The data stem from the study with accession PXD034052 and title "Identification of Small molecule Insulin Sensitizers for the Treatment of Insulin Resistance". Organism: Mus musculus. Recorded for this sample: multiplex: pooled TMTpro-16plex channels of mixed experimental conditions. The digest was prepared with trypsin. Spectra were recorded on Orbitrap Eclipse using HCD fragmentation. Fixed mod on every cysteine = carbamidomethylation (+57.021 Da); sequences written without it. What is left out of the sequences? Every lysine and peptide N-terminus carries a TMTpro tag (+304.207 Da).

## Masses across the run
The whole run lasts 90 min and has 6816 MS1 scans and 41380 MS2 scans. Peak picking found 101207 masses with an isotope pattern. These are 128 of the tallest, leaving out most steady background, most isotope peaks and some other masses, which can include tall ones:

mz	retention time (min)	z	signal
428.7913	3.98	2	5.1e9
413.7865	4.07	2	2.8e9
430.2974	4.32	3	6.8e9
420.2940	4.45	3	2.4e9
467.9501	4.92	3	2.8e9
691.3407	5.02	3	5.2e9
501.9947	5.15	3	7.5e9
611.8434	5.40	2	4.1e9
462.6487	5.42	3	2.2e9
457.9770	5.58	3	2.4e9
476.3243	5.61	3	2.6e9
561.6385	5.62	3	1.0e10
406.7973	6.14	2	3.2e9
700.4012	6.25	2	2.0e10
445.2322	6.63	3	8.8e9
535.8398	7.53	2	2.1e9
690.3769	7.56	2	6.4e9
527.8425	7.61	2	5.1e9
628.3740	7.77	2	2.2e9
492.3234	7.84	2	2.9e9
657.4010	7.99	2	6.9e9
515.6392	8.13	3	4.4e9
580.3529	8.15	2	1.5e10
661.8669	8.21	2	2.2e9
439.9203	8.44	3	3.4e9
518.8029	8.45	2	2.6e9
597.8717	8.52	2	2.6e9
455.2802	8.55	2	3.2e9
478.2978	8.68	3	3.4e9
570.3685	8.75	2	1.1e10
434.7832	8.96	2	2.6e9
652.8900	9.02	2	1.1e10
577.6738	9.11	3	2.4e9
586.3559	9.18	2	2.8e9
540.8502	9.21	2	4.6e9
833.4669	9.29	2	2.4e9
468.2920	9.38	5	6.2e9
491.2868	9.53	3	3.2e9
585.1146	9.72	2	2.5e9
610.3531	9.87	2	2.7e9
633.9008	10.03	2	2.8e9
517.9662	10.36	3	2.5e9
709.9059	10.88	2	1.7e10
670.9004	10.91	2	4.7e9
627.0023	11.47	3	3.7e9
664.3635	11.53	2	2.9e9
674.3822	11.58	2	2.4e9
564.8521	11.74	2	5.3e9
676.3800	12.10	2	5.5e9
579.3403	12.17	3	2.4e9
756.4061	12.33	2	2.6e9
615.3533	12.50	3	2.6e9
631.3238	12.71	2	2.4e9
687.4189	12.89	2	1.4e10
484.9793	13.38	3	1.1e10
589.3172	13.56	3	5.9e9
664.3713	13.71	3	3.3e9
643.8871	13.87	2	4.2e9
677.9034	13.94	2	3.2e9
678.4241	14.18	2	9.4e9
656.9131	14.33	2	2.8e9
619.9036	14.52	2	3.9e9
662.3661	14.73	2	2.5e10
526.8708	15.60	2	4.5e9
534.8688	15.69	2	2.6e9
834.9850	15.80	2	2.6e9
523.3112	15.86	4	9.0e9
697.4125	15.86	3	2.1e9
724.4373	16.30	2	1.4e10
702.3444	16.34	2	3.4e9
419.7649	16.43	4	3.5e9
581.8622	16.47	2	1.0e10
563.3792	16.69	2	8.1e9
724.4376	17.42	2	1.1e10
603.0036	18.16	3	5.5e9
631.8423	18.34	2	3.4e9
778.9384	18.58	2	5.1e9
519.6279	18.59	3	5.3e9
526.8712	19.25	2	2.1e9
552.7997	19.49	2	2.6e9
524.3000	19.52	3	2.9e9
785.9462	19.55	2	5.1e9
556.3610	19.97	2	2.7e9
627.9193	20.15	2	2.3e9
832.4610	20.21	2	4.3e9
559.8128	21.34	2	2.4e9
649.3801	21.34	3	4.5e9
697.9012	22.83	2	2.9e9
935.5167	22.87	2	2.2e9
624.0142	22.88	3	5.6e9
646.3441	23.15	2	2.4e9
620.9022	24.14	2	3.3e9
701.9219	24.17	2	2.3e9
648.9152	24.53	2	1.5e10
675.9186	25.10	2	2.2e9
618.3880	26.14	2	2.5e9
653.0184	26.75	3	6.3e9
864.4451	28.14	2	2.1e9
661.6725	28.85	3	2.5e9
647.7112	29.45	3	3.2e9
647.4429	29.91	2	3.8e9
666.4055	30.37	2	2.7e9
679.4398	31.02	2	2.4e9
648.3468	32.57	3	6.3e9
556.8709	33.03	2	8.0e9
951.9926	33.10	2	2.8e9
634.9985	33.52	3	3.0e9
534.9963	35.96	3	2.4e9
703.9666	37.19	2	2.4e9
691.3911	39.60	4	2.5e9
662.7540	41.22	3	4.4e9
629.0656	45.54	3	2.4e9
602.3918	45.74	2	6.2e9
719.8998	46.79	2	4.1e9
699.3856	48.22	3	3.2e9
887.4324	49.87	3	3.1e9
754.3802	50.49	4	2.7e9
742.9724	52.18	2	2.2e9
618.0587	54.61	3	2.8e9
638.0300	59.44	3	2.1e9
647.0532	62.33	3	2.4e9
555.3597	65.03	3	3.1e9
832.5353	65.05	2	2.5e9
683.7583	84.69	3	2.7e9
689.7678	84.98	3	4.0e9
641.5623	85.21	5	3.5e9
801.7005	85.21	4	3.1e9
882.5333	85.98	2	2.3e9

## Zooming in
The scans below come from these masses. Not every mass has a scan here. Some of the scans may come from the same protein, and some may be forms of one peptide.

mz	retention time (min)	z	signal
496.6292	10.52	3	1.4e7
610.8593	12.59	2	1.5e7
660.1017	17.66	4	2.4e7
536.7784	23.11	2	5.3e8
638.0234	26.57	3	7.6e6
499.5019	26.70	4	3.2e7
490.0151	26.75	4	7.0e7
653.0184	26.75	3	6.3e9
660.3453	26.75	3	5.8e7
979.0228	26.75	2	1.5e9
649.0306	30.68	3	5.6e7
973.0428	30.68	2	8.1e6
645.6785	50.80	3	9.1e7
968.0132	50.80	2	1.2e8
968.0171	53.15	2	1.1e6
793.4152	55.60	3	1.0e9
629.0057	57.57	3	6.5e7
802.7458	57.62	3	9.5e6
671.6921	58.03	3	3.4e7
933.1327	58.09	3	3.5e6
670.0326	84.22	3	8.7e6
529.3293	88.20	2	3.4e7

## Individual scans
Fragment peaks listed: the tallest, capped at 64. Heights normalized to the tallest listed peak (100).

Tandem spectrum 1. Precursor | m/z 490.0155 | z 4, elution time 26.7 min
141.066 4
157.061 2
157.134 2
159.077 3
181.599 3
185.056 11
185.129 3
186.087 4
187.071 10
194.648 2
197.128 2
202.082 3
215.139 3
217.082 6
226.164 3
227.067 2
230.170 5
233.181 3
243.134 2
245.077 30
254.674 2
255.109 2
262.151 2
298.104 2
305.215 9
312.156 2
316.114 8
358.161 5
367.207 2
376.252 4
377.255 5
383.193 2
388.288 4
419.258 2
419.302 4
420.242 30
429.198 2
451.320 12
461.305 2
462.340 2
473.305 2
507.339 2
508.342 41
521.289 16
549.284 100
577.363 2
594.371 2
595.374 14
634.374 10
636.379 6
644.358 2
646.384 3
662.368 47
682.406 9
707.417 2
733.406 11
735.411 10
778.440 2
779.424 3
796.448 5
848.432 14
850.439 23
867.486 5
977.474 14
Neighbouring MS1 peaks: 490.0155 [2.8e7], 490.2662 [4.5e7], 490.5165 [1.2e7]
Interpreted peaks: 549.284 = b2; 662.368 = b3; 508.342 = y2; 245.077 = DE internal; 420.242 = b1; 521.289 = a2; 595.374 = y3; 977.474 = b6; 848.432 = b5; 451.320 = y1; 733.406 = b4; 634.374 = a3; 187.071 = AD internal; 682.406 = y4; 305.215 = cleaved tag; 316.114 = ADE internal; 217.082 = DE-CO internal; 358.161 = DEI internal; 796.448 = y5; 867.486 = y6; 186.087 = AN internal; 159.077 = AD-CO internal; 185.129 = LA internal; 215.139 = EL-CO internal; 226.164 = y1 2+; 202.082 = NS internal; 779.424 = y5-NH3; 644.358 = b3-H2O; 429.198 = ELAD internal; 227.067 = DE-H2O internal; 157.134 = LA-CO internal; 243.134 = EL internal; 298.104 = ADE-H2O internal; 254.674 = y2 2+; 577.363 = y3-H2O; 778.440 = y5-H2O
Proposed sequence: DELADEIANSSGK [99%]
Protein: Myosin-9 (Myh9, Q8VDD5)

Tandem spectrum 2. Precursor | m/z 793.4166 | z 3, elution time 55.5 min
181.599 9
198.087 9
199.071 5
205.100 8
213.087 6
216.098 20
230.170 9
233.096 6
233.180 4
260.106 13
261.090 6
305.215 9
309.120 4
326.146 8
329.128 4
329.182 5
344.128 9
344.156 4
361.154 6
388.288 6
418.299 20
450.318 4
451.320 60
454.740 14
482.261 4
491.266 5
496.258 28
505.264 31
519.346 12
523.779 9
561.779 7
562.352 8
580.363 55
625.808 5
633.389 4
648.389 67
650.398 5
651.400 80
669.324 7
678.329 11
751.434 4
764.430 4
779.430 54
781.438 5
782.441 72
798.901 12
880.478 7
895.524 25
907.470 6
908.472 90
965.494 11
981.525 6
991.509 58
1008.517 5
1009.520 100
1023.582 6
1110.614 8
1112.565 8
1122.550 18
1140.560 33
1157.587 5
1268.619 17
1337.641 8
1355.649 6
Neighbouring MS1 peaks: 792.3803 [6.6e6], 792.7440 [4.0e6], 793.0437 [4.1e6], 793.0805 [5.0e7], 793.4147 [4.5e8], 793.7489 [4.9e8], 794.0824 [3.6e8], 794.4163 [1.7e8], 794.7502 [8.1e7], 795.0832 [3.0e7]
Interpreted peaks: 1009.520 = b6; 908.472 = b5; 651.400 = y3; 782.441 = y4; 648.389 = b3; 451.320 = y1; 991.509 = b6-H2O; 580.363 = y2; 779.430 = b4; 1140.560 = b7; 895.524 = y5; 418.299 = b1; 216.098 = QS internal; 1122.550 = b7-H2O; 1268.619 = b8; 260.106 = MQ internal; 519.346 = b2; 305.215 = cleaved tag; 198.087 = QS-H2O internal; 1110.614 = y7; 326.146 = QSQ-H2O internal; 205.100 = TM-CO internal; 562.352 = y2-H2O; 1112.565 = a7; 1337.641 = b9-H2O; 880.478 = a5; 981.525 = a6; 1355.649 = b9; 233.096 = TM internal; 1023.582 = y6; 361.154 = TMQ internal; 261.090 = EM internal; 329.182 = SQL internal; 751.434 = a4; 764.430 = y4-H2O; 344.156 = QSQ internal; 633.389 = y3-H2O
Proposed sequence: LTEMETMQSQLMAEK [99%]
Protein: Myosin-9 (Myh9, Q8VDD5)

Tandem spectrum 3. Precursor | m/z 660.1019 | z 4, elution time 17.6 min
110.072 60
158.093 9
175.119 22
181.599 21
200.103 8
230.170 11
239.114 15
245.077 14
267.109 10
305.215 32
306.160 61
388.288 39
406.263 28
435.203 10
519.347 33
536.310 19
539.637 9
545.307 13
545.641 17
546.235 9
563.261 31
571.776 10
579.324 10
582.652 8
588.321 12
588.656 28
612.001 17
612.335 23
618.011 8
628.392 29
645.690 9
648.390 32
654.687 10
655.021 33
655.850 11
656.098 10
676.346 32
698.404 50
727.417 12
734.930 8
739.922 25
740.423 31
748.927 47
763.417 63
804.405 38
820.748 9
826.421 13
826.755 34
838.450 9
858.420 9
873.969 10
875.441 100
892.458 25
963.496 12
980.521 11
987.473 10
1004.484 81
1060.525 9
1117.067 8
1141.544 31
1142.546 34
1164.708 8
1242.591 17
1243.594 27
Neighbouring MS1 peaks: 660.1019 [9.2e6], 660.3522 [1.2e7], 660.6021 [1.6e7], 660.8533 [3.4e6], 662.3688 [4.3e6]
Interpreted peaks: 875.441 = y7; 1004.484 = y8; 763.417 = b4; 306.160 = y2; 110.072 = H immonium; 698.404 = b7 2+; 748.927 = b8 2+; 804.405 = y6; 1142.546 = y9 M+1; 519.347 = b2; 305.215 = cleaved tag; 648.390 = b3; 676.346 = y5; 740.423 = b8-H2O 2+ M+1; 1141.544 = y9; 563.261 = y4; 406.263 = b1; 739.922 = b8-H2O 2+; 892.458 = b5; 612.335 = b11 3+ M+1; 175.119 = y1; 545.641 = b9 3+ M+1; 1242.591 = y10; 612.001 = b11 3+; 239.114 = TH internal; 245.077 = ED internal; 545.307 = b9 3+; 963.496 = b6; 588.321 = b10 3+; 655.850 = parent-NH3 4+; 654.687 = b12 3+; 435.203 = y3; 656.098 = parent-NH3 4+ M+1; 267.109 = HE internal; 546.235 = y4-NH3; 858.420 = y7-NH3; 158.093 = y1-NH3; 200.103 = AQ internal; 582.652 = y12 3+
Proposed sequence: TLEDEAKTHEAQIQEMR [99%]
Protein: Myosin-9 (Myh9, Q8VDD5)

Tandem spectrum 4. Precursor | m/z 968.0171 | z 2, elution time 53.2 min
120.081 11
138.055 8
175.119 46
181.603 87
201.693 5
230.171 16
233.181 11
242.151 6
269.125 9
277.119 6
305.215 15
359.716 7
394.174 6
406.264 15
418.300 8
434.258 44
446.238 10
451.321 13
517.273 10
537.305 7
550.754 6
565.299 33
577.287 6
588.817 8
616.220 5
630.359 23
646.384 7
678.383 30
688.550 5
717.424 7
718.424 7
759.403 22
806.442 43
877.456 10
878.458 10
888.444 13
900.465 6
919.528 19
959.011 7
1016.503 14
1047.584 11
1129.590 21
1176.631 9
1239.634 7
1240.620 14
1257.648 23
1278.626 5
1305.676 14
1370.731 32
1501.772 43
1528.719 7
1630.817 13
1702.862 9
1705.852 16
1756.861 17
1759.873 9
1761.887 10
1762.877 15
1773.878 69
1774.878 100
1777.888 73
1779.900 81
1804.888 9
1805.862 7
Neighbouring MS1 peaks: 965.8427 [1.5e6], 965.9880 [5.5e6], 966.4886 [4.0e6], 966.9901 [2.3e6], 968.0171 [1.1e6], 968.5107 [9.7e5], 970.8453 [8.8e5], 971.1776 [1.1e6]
Interpreted peaks: 175.119 = y1; 434.258 = b1; 1501.772 = y13; 806.442 = b4; 565.299 = b2; 1370.731 = y12; 678.383 = b3; 1257.648 = y11; 630.359 = y6; 759.403 = y7; 1129.590 = y10; 919.528 = b5; 305.215 = cleaved tag; 406.264 = a1; 1016.503 = y9; 1240.620 = y11-NH3; 1305.676 = b8; 888.444 = y8; 1047.584 = b6; 517.273 = y5; 446.238 = y4; 1176.631 = b7; 959.011 = parent-H2O 2+; 1239.634 = y11-H2O; 537.305 = a2; 242.151 = IQ internal
Proposed sequence: EMIQLQEELAAAER [99%]
Protein: Myosin-9 (Myh9, Q8VDD5)

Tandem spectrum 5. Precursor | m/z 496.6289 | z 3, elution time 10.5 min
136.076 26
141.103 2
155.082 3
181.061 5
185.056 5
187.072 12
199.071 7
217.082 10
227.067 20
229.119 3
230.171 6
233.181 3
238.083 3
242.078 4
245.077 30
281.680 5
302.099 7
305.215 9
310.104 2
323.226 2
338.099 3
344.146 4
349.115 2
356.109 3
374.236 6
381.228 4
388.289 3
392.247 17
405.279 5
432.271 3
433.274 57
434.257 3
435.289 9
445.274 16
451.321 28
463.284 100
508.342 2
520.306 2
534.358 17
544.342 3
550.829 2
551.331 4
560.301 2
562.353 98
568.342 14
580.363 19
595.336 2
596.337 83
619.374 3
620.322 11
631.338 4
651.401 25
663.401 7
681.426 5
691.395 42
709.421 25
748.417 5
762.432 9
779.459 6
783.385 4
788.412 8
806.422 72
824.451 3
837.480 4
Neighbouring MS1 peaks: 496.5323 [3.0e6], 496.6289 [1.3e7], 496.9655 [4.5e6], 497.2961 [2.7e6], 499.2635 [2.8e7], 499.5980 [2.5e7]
Interpreted peaks: 562.353 = y2-H2O; 596.337 = b2; 433.274 = b1; 451.321 = y1; 136.076 = Y immonium; 651.401 = y3; 709.421 = b3; 580.363 = y2; 568.342 = a2; 762.432 = y4-NH3; 305.215 = cleaved tag; 779.459 = y4; 681.426 = a3; 405.279 = a1; 281.680 = y2-H2O 2+; 837.480 = b4; 381.228 = y4-H2O 2+
Proposed sequence: QYLQAEK [98%]
Protein: Myosin-9 (Myh9, Q8VDD5) (or a close relative)

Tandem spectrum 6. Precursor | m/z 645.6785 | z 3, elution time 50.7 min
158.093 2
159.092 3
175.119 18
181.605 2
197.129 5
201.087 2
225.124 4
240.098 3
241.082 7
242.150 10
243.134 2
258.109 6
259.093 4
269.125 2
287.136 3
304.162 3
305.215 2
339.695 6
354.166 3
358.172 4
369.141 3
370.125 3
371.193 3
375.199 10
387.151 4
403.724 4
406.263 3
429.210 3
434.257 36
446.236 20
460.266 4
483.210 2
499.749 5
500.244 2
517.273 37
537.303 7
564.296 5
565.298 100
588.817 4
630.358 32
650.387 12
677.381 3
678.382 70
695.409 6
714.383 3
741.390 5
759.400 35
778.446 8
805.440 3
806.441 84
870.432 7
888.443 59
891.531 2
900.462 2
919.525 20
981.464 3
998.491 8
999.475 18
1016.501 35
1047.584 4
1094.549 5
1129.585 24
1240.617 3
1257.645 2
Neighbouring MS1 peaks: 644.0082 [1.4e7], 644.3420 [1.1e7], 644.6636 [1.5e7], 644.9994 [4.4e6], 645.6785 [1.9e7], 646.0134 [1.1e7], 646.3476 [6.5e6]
Same neutral mass as scan 4, at another charge, but 2 min earlier. Shared peaks include that scan's y4, y5, y6, y7, y8, y9, y10 and y11.
Interpreted peaks: 565.298 = b2; 806.441 = b4; 678.382 = b3; 888.443 = y8; 517.273 = y5; 434.257 = b1; 759.400 = y7; 1016.501 = y9; 630.358 = y6; 1129.585 = y10; 446.236 = y4; 919.525 = b5; 999.475 = y9-NH3; 175.119 = y1; 650.387 = a3; 375.199 = y3; 242.150 = IQ internal; 998.491 = y9-H2O; 778.446 = a4; 537.303 = a2; 870.432 = y8-H2O; 241.082 = EE-H2O internal; 258.109 = QE internal; 499.749 = y9-H2O 2+; 741.390 = y7-H2O; 1047.584 = b6; 358.172 = y3-NH3; 259.093 = EE internal; 225.124 = EL-H2O internal; 387.151 = QEE internal; 406.263 = a1; 304.162 = y2; 240.098 = QE-H2O internal; 371.193 = LQE internal; 287.136 = y2-NH3; 429.210 = y4-NH3; 1240.617 = y11-NH3; 369.141 = QEE-H2O internal; 1257.645 = y11; 201.087 = AE internal; 158.093 = y1-NH3; 891.531 = a5; 243.134 = EL internal; 500.244 = y5-NH3; 305.215 = cleaved tag
Proposed sequence: EMIQLQEELAAAER [99%]
Protein: Myosin-9 (Myh9, Q8VDD5)

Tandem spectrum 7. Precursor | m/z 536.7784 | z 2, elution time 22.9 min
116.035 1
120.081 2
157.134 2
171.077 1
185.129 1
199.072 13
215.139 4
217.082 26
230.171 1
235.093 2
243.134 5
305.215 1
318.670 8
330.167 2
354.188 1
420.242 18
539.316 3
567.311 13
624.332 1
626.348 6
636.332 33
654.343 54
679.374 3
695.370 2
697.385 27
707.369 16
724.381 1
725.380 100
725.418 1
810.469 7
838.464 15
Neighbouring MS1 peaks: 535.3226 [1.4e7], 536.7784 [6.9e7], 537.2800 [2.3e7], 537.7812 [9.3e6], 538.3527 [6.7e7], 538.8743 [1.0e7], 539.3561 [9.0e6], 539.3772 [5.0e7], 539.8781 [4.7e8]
Interpreted peaks: 725.380 = b4; 654.343 = b3; 636.332 = b3-H2O; 697.385 = a4; 217.082 = y2-H2O; 420.242 = b1; 707.369 = b4-H2O; 838.464 = b5; 567.311 = b2; 810.469 = a5; 626.348 = a3; 243.134 = LE internal; 215.139 = LE-CO internal; 539.316 = a2; 120.081 = F immonium; 235.093 = y2; 157.134 = AL-CO internal; 330.167 = y3-H2O; 185.129 = AL internal; 305.215 = cleaved tag
Proposed sequence: DFSALES [95%]
Protein: Myosin-9 (Myh9, Q8VDD5)

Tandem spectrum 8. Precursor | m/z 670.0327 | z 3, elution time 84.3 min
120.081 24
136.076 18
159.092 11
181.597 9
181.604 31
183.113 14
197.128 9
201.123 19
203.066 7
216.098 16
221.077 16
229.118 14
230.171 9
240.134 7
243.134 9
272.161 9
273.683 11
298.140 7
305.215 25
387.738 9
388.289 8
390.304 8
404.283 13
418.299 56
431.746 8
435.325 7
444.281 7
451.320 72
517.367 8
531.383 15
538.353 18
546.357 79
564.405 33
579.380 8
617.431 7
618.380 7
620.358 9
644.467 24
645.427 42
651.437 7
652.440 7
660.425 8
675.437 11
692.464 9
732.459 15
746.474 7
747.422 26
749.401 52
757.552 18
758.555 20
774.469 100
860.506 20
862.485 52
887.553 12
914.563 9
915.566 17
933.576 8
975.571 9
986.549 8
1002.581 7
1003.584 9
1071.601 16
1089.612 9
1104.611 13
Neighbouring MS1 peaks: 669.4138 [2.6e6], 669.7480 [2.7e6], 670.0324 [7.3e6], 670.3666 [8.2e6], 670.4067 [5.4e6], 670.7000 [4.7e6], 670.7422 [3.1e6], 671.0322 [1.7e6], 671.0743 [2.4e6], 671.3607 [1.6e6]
Interpreted peaks: 774.469 = b4; 546.357 = b2; 418.299 = b1; 645.427 = b3; 305.215 = cleaved tag; 1071.601 = b7-H2O; 221.077 = y2; 887.553 = b5; 272.161 = TGL internal; 1089.612 = b7; 1003.584 = b6 M+1; 390.304 = a1; 203.066 = y2-H2O; 1002.581 = b6; 617.431 = a3; 746.474 = a4
Proposed sequence: LQVELDSVTGLLSQSD [99%]
Protein: Myosin-9 (Myh9, Q8VDD5)

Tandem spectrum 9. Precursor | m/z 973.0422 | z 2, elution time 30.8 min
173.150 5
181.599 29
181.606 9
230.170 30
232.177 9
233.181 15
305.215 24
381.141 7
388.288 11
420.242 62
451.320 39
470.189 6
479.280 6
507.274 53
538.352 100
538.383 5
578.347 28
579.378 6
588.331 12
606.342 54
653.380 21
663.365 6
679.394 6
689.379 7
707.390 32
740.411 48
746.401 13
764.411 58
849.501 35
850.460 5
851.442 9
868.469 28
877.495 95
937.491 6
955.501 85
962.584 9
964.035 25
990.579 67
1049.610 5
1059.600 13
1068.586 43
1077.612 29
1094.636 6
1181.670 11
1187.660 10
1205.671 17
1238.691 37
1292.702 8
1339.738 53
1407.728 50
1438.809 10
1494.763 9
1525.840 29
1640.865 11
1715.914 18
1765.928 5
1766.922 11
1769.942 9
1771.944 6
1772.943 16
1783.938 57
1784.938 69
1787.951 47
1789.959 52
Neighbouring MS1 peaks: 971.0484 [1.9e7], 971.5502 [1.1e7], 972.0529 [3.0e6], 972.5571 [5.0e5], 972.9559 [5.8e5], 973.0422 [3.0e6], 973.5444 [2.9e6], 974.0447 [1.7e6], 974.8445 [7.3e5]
Interpreted peaks: 538.352 = y2; 877.495 = b6; 955.501 = y6; 990.579 = b7; 420.242 = b1; 764.411 = b5; 606.342 = b3; 507.274 = b2; 1339.738 = y10; 1407.728 = b11; 740.411 = y4; 1068.586 = y7; 451.320 = y1; 1238.691 = y9; 849.501 = a6; 707.390 = b4; 1525.840 = y12; 1077.612 = b8; 578.347 = a3; 868.469 = y5; 964.035 = parent-H2O 2+; 305.215 = cleaved tag; 653.380 = y3; 1205.671 = b9; 1059.600 = b8-H2O; 746.401 = b5-H2O; 588.331 = b3-H2O; 1181.670 = y8; 1438.809 = y11; 1187.660 = b9-H2O; 851.442 = y5-NH3; 1494.763 = b12; 962.584 = a7; 1292.702 = b10; 689.379 = b4-H2O; 937.491 = y6-H2O; 679.394 = a4; 479.280 = a2; 1049.610 = a8; 850.460 = y5-H2O
Proposed sequence: DSVTGLLSQSDSK [99%]
Protein: Myosin-9 (Myh9, Q8VDD5)

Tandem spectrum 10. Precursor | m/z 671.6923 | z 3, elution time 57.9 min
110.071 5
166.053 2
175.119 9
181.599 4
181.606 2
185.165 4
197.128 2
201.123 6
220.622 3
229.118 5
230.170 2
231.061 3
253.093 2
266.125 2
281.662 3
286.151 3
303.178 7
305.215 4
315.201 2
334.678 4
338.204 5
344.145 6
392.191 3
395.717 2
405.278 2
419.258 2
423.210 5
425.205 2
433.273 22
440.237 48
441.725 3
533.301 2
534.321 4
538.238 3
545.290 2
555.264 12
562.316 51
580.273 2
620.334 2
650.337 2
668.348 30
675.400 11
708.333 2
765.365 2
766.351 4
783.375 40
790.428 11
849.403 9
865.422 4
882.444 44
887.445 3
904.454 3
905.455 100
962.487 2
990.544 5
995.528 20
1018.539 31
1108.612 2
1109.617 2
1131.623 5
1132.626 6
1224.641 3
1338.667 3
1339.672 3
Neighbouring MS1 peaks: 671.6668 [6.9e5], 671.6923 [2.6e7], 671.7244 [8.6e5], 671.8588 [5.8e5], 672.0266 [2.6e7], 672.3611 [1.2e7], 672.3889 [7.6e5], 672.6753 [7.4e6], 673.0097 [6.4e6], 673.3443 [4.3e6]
Interpreted peaks: 905.455 = b5; 562.316 = b2; 440.237 = y3; 882.444 = y7; 783.375 = y6; 1018.539 = b6; 668.348 = y5; 433.273 = b1; 995.528 = y8; 555.264 = y4; 790.428 = b4; 675.400 = b3; 175.119 = y1; 303.178 = y2; 344.145 = LDD internal; 201.123 = LD-CO internal; 1132.626 = b7 M+1; 1131.623 = b7; 423.210 = y3-NH3; 990.544 = a6; 229.118 = LD internal; 110.071 = H immonium; 334.678 = y5 2+; 305.215 = cleaved tag; 534.321 = a2; 766.351 = y6-NH3; 865.422 = y7-NH3; 392.191 = y6 2+; 231.061 = DD internal; 1339.672 = y11 M+1; 1338.667 = y11; 441.725 = y7 2+; 887.445 = b5-H2O; 538.238 = y4-NH3; 286.151 = y2-NH3; 220.622 = y3 2+; 253.093 = DH internal; 266.125 = HQ internal; 545.290 = b2-NH3; 1109.617 = y9 M+1; 650.337 = y5-H2O; 765.365 = y6-H2O; 405.278 = a1; 1108.612 = y9
Proposed sequence: QELDDLLVDLDHQR [99%]
Protein: Myosin-9 (Myh9, Q8VDD5)

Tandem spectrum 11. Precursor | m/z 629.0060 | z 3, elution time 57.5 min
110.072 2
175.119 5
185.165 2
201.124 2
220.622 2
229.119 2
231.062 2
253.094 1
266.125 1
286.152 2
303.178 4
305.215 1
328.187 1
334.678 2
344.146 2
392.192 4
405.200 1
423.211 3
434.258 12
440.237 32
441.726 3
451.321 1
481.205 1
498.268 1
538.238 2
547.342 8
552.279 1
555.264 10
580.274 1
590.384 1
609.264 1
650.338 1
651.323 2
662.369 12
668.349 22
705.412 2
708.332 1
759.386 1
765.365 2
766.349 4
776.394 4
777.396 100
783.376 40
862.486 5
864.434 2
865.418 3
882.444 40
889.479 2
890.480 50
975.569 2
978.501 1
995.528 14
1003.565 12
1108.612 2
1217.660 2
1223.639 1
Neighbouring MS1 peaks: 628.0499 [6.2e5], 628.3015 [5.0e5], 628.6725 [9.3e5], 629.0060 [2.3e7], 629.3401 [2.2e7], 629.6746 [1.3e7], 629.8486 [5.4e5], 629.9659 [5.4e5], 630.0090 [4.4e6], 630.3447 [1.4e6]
Against scan 10, the neutral mass is about 128.06 Da lighter. The peaks in common include scan 10's y5, y5 2+, y6, y6 2+, y7, y7 2+, y8 and y9. Moved by the same mass: that scan's b2 to 434.258 (b1 here), b3 to 547.342 (b2 here), b4 to 662.369 (b3 here), b5 to 777.396 (b4 here), b6 to 890.480 (b5 here).
Interpreted peaks: 777.396 = b4; 890.480 = b5; 882.444 = y7; 783.376 = y6; 440.237 = y3; 668.349 = y5; 995.528 = y8; 662.369 = b3; 1003.565 = b6; 434.258 = b1; 555.264 = y4; 547.342 = b2; 175.119 = y1; 862.486 = a5; 303.178 = y2; 766.349 = y6-NH3; 392.192 = y6 2+; 441.726 = y7 2+; 423.211 = y3-NH3; 865.418 = y7-NH3; 201.124 = LD-CO internal; 765.365 = y6-H2O; 334.678 = y5 2+; 864.434 = y7-H2O; 110.072 = H immonium; 344.146 = LDD internal; 231.062 = DD internal; 220.622 = y3 2+; 1217.660 = b8; 1108.612 = y9; 651.323 = y5-NH3; 286.152 = y2-NH3; 229.119 = LD internal; 538.238 = y4-NH3; 975.569 = a6; 498.268 = y8 2+; 266.125 = HQ internal; 650.338 = y5-H2O; 253.094 = DH internal; 759.386 = b4-H2O; 481.205 = DLDH internal; 305.215 = cleaved tag; 978.501 = y8-NH3; 328.187 = LVD internal; 1223.639 = y10
Proposed sequence: ELDDLLVDLDHQR [99%]
Protein: Myosin-9 (Myh9, Q8VDD5)

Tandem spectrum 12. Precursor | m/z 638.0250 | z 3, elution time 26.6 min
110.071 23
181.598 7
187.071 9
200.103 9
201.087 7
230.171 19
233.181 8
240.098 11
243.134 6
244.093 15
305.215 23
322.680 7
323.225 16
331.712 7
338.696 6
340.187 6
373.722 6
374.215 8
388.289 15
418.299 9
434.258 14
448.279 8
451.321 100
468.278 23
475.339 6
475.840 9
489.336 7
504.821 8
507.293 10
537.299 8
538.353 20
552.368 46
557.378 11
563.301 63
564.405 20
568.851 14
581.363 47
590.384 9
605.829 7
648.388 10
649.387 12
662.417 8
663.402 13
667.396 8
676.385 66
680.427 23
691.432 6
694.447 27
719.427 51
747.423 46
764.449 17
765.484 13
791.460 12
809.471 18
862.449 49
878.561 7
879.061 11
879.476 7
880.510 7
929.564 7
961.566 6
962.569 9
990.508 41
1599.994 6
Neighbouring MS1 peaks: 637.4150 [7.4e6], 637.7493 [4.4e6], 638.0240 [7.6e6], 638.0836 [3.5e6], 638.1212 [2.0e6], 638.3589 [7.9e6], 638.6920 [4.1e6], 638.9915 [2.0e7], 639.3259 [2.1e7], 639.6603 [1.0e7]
Interpreted peaks: 451.321 = y1; 676.385 = b3; 563.301 = b2; 719.427 = a4; 862.449 = b5; 552.368 = y2; 747.423 = b4; 990.508 = b6; 305.215 = cleaved tag; 680.427 = y3; 809.471 = y4; 244.093 = DQ internal; 434.258 = b1; 663.402 = y3-NH3; 791.460 = y4-H2O; 648.388 = a3; 187.071 = AD internal; 662.417 = y3-H2O; 331.712 = y3-H2O 2+; 243.134 = EL internal
Proposed sequence: EELADQLEQTK [99%]
Protein: Myosin-9 (Myh9, Q8VDD5)

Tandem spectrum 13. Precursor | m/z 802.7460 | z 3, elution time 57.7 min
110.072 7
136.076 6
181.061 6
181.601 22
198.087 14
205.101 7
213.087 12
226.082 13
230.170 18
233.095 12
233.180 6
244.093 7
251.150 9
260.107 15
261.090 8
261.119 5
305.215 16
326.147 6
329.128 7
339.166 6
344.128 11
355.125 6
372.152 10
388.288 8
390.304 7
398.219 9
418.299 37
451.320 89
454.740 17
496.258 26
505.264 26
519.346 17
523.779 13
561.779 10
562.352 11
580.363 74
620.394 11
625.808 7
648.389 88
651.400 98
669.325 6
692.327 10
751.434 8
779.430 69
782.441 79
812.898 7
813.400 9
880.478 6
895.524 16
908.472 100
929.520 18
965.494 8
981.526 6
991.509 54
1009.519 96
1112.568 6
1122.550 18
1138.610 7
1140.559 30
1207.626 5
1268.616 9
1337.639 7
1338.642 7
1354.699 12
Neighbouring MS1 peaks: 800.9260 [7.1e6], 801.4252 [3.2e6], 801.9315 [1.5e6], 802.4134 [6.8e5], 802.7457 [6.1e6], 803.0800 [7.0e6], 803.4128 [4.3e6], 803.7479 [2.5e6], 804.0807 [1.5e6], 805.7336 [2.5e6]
Relative to scan 2, this peptide measures about 27.99 Da heavier. Recurring here: scan 2's b6, b7, b8, y1, y2, y3, y4 and y5. Shifted by that mass: scan 2's y7 to 1138.610.
Interpreted peaks: 908.472 = b5; 651.400 = y3; 1009.519 = b6; 451.320 = y1; 648.389 = b3; 782.441 = y4; 580.363 = y2; 779.430 = b4; 991.509 = b6-H2O; 418.299 = b1; 1140.559 = b7; 1122.550 = b7-H2O; 519.346 = b2; 895.524 = y5; 305.215 = cleaved tag; 260.107 = MQ internal; 226.082 = QS(+27.99)-H2O internal; 233.095 = TM internal; 562.352 = y2-H2O; 620.394 = a3; 372.152 = QS(+27.99)Q internal; 1268.616 = b8; 261.090 = EM internal; 751.434 = a4; 244.093 = QS(+27.99) internal; 390.304 = a1; 205.101 = TM-CO internal; 1138.610 = y7; 981.526 = a6; 880.478 = a5; 1112.568 = a7
Proposed sequence: LTEMETMQS(+27.99)QLMAEK [90%]
Protein: Myosin-9 (Myh9, Q8VDD5)

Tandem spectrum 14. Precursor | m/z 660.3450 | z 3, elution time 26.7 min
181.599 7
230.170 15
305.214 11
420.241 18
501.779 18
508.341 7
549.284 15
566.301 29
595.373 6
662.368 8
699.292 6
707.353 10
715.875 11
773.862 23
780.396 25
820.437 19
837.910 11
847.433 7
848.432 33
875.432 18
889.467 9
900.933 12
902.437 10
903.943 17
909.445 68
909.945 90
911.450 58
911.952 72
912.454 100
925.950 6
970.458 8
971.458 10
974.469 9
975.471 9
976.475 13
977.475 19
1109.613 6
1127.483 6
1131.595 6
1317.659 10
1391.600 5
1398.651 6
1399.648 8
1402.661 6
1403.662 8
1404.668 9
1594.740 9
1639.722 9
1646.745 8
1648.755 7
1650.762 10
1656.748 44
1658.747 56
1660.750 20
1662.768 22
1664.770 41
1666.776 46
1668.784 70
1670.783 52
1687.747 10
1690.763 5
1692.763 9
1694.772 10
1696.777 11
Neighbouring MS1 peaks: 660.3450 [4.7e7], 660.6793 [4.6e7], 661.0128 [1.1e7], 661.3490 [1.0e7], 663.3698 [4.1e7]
Interpreted peaks: -
Proposed sequence: not identified

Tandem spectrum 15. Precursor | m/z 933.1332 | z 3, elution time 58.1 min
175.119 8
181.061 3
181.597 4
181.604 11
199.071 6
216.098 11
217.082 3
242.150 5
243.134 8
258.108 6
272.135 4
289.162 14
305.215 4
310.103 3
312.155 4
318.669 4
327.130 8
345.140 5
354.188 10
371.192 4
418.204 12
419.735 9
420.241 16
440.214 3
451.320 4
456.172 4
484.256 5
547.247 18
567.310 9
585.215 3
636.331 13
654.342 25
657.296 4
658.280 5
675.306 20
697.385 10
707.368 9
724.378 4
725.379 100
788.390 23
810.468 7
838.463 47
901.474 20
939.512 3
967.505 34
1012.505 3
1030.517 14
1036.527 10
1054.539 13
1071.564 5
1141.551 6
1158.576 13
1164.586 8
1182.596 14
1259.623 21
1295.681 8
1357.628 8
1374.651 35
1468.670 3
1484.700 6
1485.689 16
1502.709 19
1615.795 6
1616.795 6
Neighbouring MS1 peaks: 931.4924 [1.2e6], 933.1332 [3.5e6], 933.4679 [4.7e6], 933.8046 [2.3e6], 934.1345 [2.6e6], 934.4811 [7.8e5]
Relative to scan 7, the neutral mass is about 1724.84 Da heavier. The peaks in common include that scan's b1, b2, b3, b4 and b5.
Interpreted peaks: 725.379 = b4; 838.463 = b5; 1374.651 = y11; 967.505 = b6; 654.342 = b3; 788.390 = y6; 1259.623 = y10; 901.474 = y7; 675.306 = y5; 1502.709 = y12; 547.247 = y4; 1485.689 = y12-NH3; 420.241 = b1; 289.162 = y2; 1182.596 = b8; 1030.517 = y8; 636.331 = b3-H2O; 1158.576 = y9; 1054.539 = b7; 418.204 = y3; 216.098 = SQ internal; 1036.527 = b7-H2O; 697.385 = a4; 707.368 = b4-H2O; 567.310 = b2; 327.130 = ESQ-H2O internal; 1295.681 = b9; 1164.586 = b8-H2O; 1357.628 = y11-NH3; 175.119 = y1; 243.134 = LE internal; 810.468 = a5; 1141.551 = y9-NH3; 1616.795 = y13 M+1; 258.108 = QE internal; 199.071 = ES-H2O internal; 1615.795 = y13; 1484.700 = y12-H2O; 658.280 = y5-NH3; 345.140 = ESQ internal; 242.150 = QL internal; 371.192 = QEL internal; 272.135 = y2-NH3; 657.296 = y5-H2O; 305.215 = cleaved tag; 1012.505 = y8-H2O; 939.512 = a6; 217.082 = ES internal
Proposed sequence: DFSALESQLQDTQELLQEENR [99%]
Protein: Myosin-9 (Myh9, Q8VDD5)

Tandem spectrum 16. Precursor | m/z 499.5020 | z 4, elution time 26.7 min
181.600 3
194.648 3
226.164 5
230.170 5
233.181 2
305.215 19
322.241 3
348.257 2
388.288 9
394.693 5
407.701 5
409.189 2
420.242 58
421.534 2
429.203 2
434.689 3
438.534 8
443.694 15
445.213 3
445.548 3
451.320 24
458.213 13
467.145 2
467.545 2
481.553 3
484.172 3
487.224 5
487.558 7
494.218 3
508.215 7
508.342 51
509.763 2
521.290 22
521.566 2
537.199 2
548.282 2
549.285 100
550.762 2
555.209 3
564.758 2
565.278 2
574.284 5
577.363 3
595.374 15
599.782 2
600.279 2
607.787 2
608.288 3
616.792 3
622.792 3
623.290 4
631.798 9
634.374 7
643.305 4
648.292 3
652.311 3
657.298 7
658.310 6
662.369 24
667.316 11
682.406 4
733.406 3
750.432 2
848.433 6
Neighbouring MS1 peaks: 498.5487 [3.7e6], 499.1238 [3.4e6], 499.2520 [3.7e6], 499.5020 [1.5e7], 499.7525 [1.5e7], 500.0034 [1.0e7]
Interpreted peaks: -
Proposed sequence: no confident match

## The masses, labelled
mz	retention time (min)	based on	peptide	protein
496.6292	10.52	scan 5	QYLQAEK	Myh9 (or a close relative)
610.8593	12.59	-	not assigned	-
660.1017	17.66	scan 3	TLEDEAKTHEAQIQEMR	Myh9
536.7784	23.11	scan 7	DFSALES	Myh9
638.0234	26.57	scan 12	EELADQLEQTK	Myh9
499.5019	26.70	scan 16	not assigned	-
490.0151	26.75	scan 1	DELADEIANSSGK	Myh9
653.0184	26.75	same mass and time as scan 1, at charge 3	DELADEIANSSGK	Myh9
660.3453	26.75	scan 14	not assigned	-
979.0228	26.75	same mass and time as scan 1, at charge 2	DELADEIANSSGK	Myh9
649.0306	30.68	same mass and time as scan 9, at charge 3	DSVTGLLSQSDSK	Myh9
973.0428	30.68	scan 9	DSVTGLLSQSDSK	Myh9
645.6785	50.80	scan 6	EMIQLQEELAAAER	Myh9
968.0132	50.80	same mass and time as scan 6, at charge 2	EMIQLQEELAAAER	Myh9
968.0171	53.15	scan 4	EMIQLQEELAAAER	Myh9
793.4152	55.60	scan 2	LTEMETMQSQLMAEK	Myh9
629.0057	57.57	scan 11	ELDDLLVDLDHQR	Myh9
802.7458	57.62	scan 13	LTEMETMQS(+27.99)QLMAEK	Myh9
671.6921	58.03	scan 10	QELDDLLVDLDHQR	Myh9
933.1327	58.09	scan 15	DFSALESQLQDTQELLQEENR	Myh9
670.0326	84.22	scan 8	LQVELDSVTGLLSQSD	Myh9
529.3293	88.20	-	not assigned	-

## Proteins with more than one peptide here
- Scans 1, 2, 3, 4, 5, 6, 7, 8, 9, 10, 11, 12, 13 and 15: 12 peptides of Myosin-9 (Myh9, Q8VDD5). These scans cover residues 868-882, 932-938, 1175-1191, 1199-1209, 1278-1295, 1302-1322, 1420-1433, 1681-1694 and 1704-1716 of its 1960 residues. 1 of the peptides could also come from a close relative.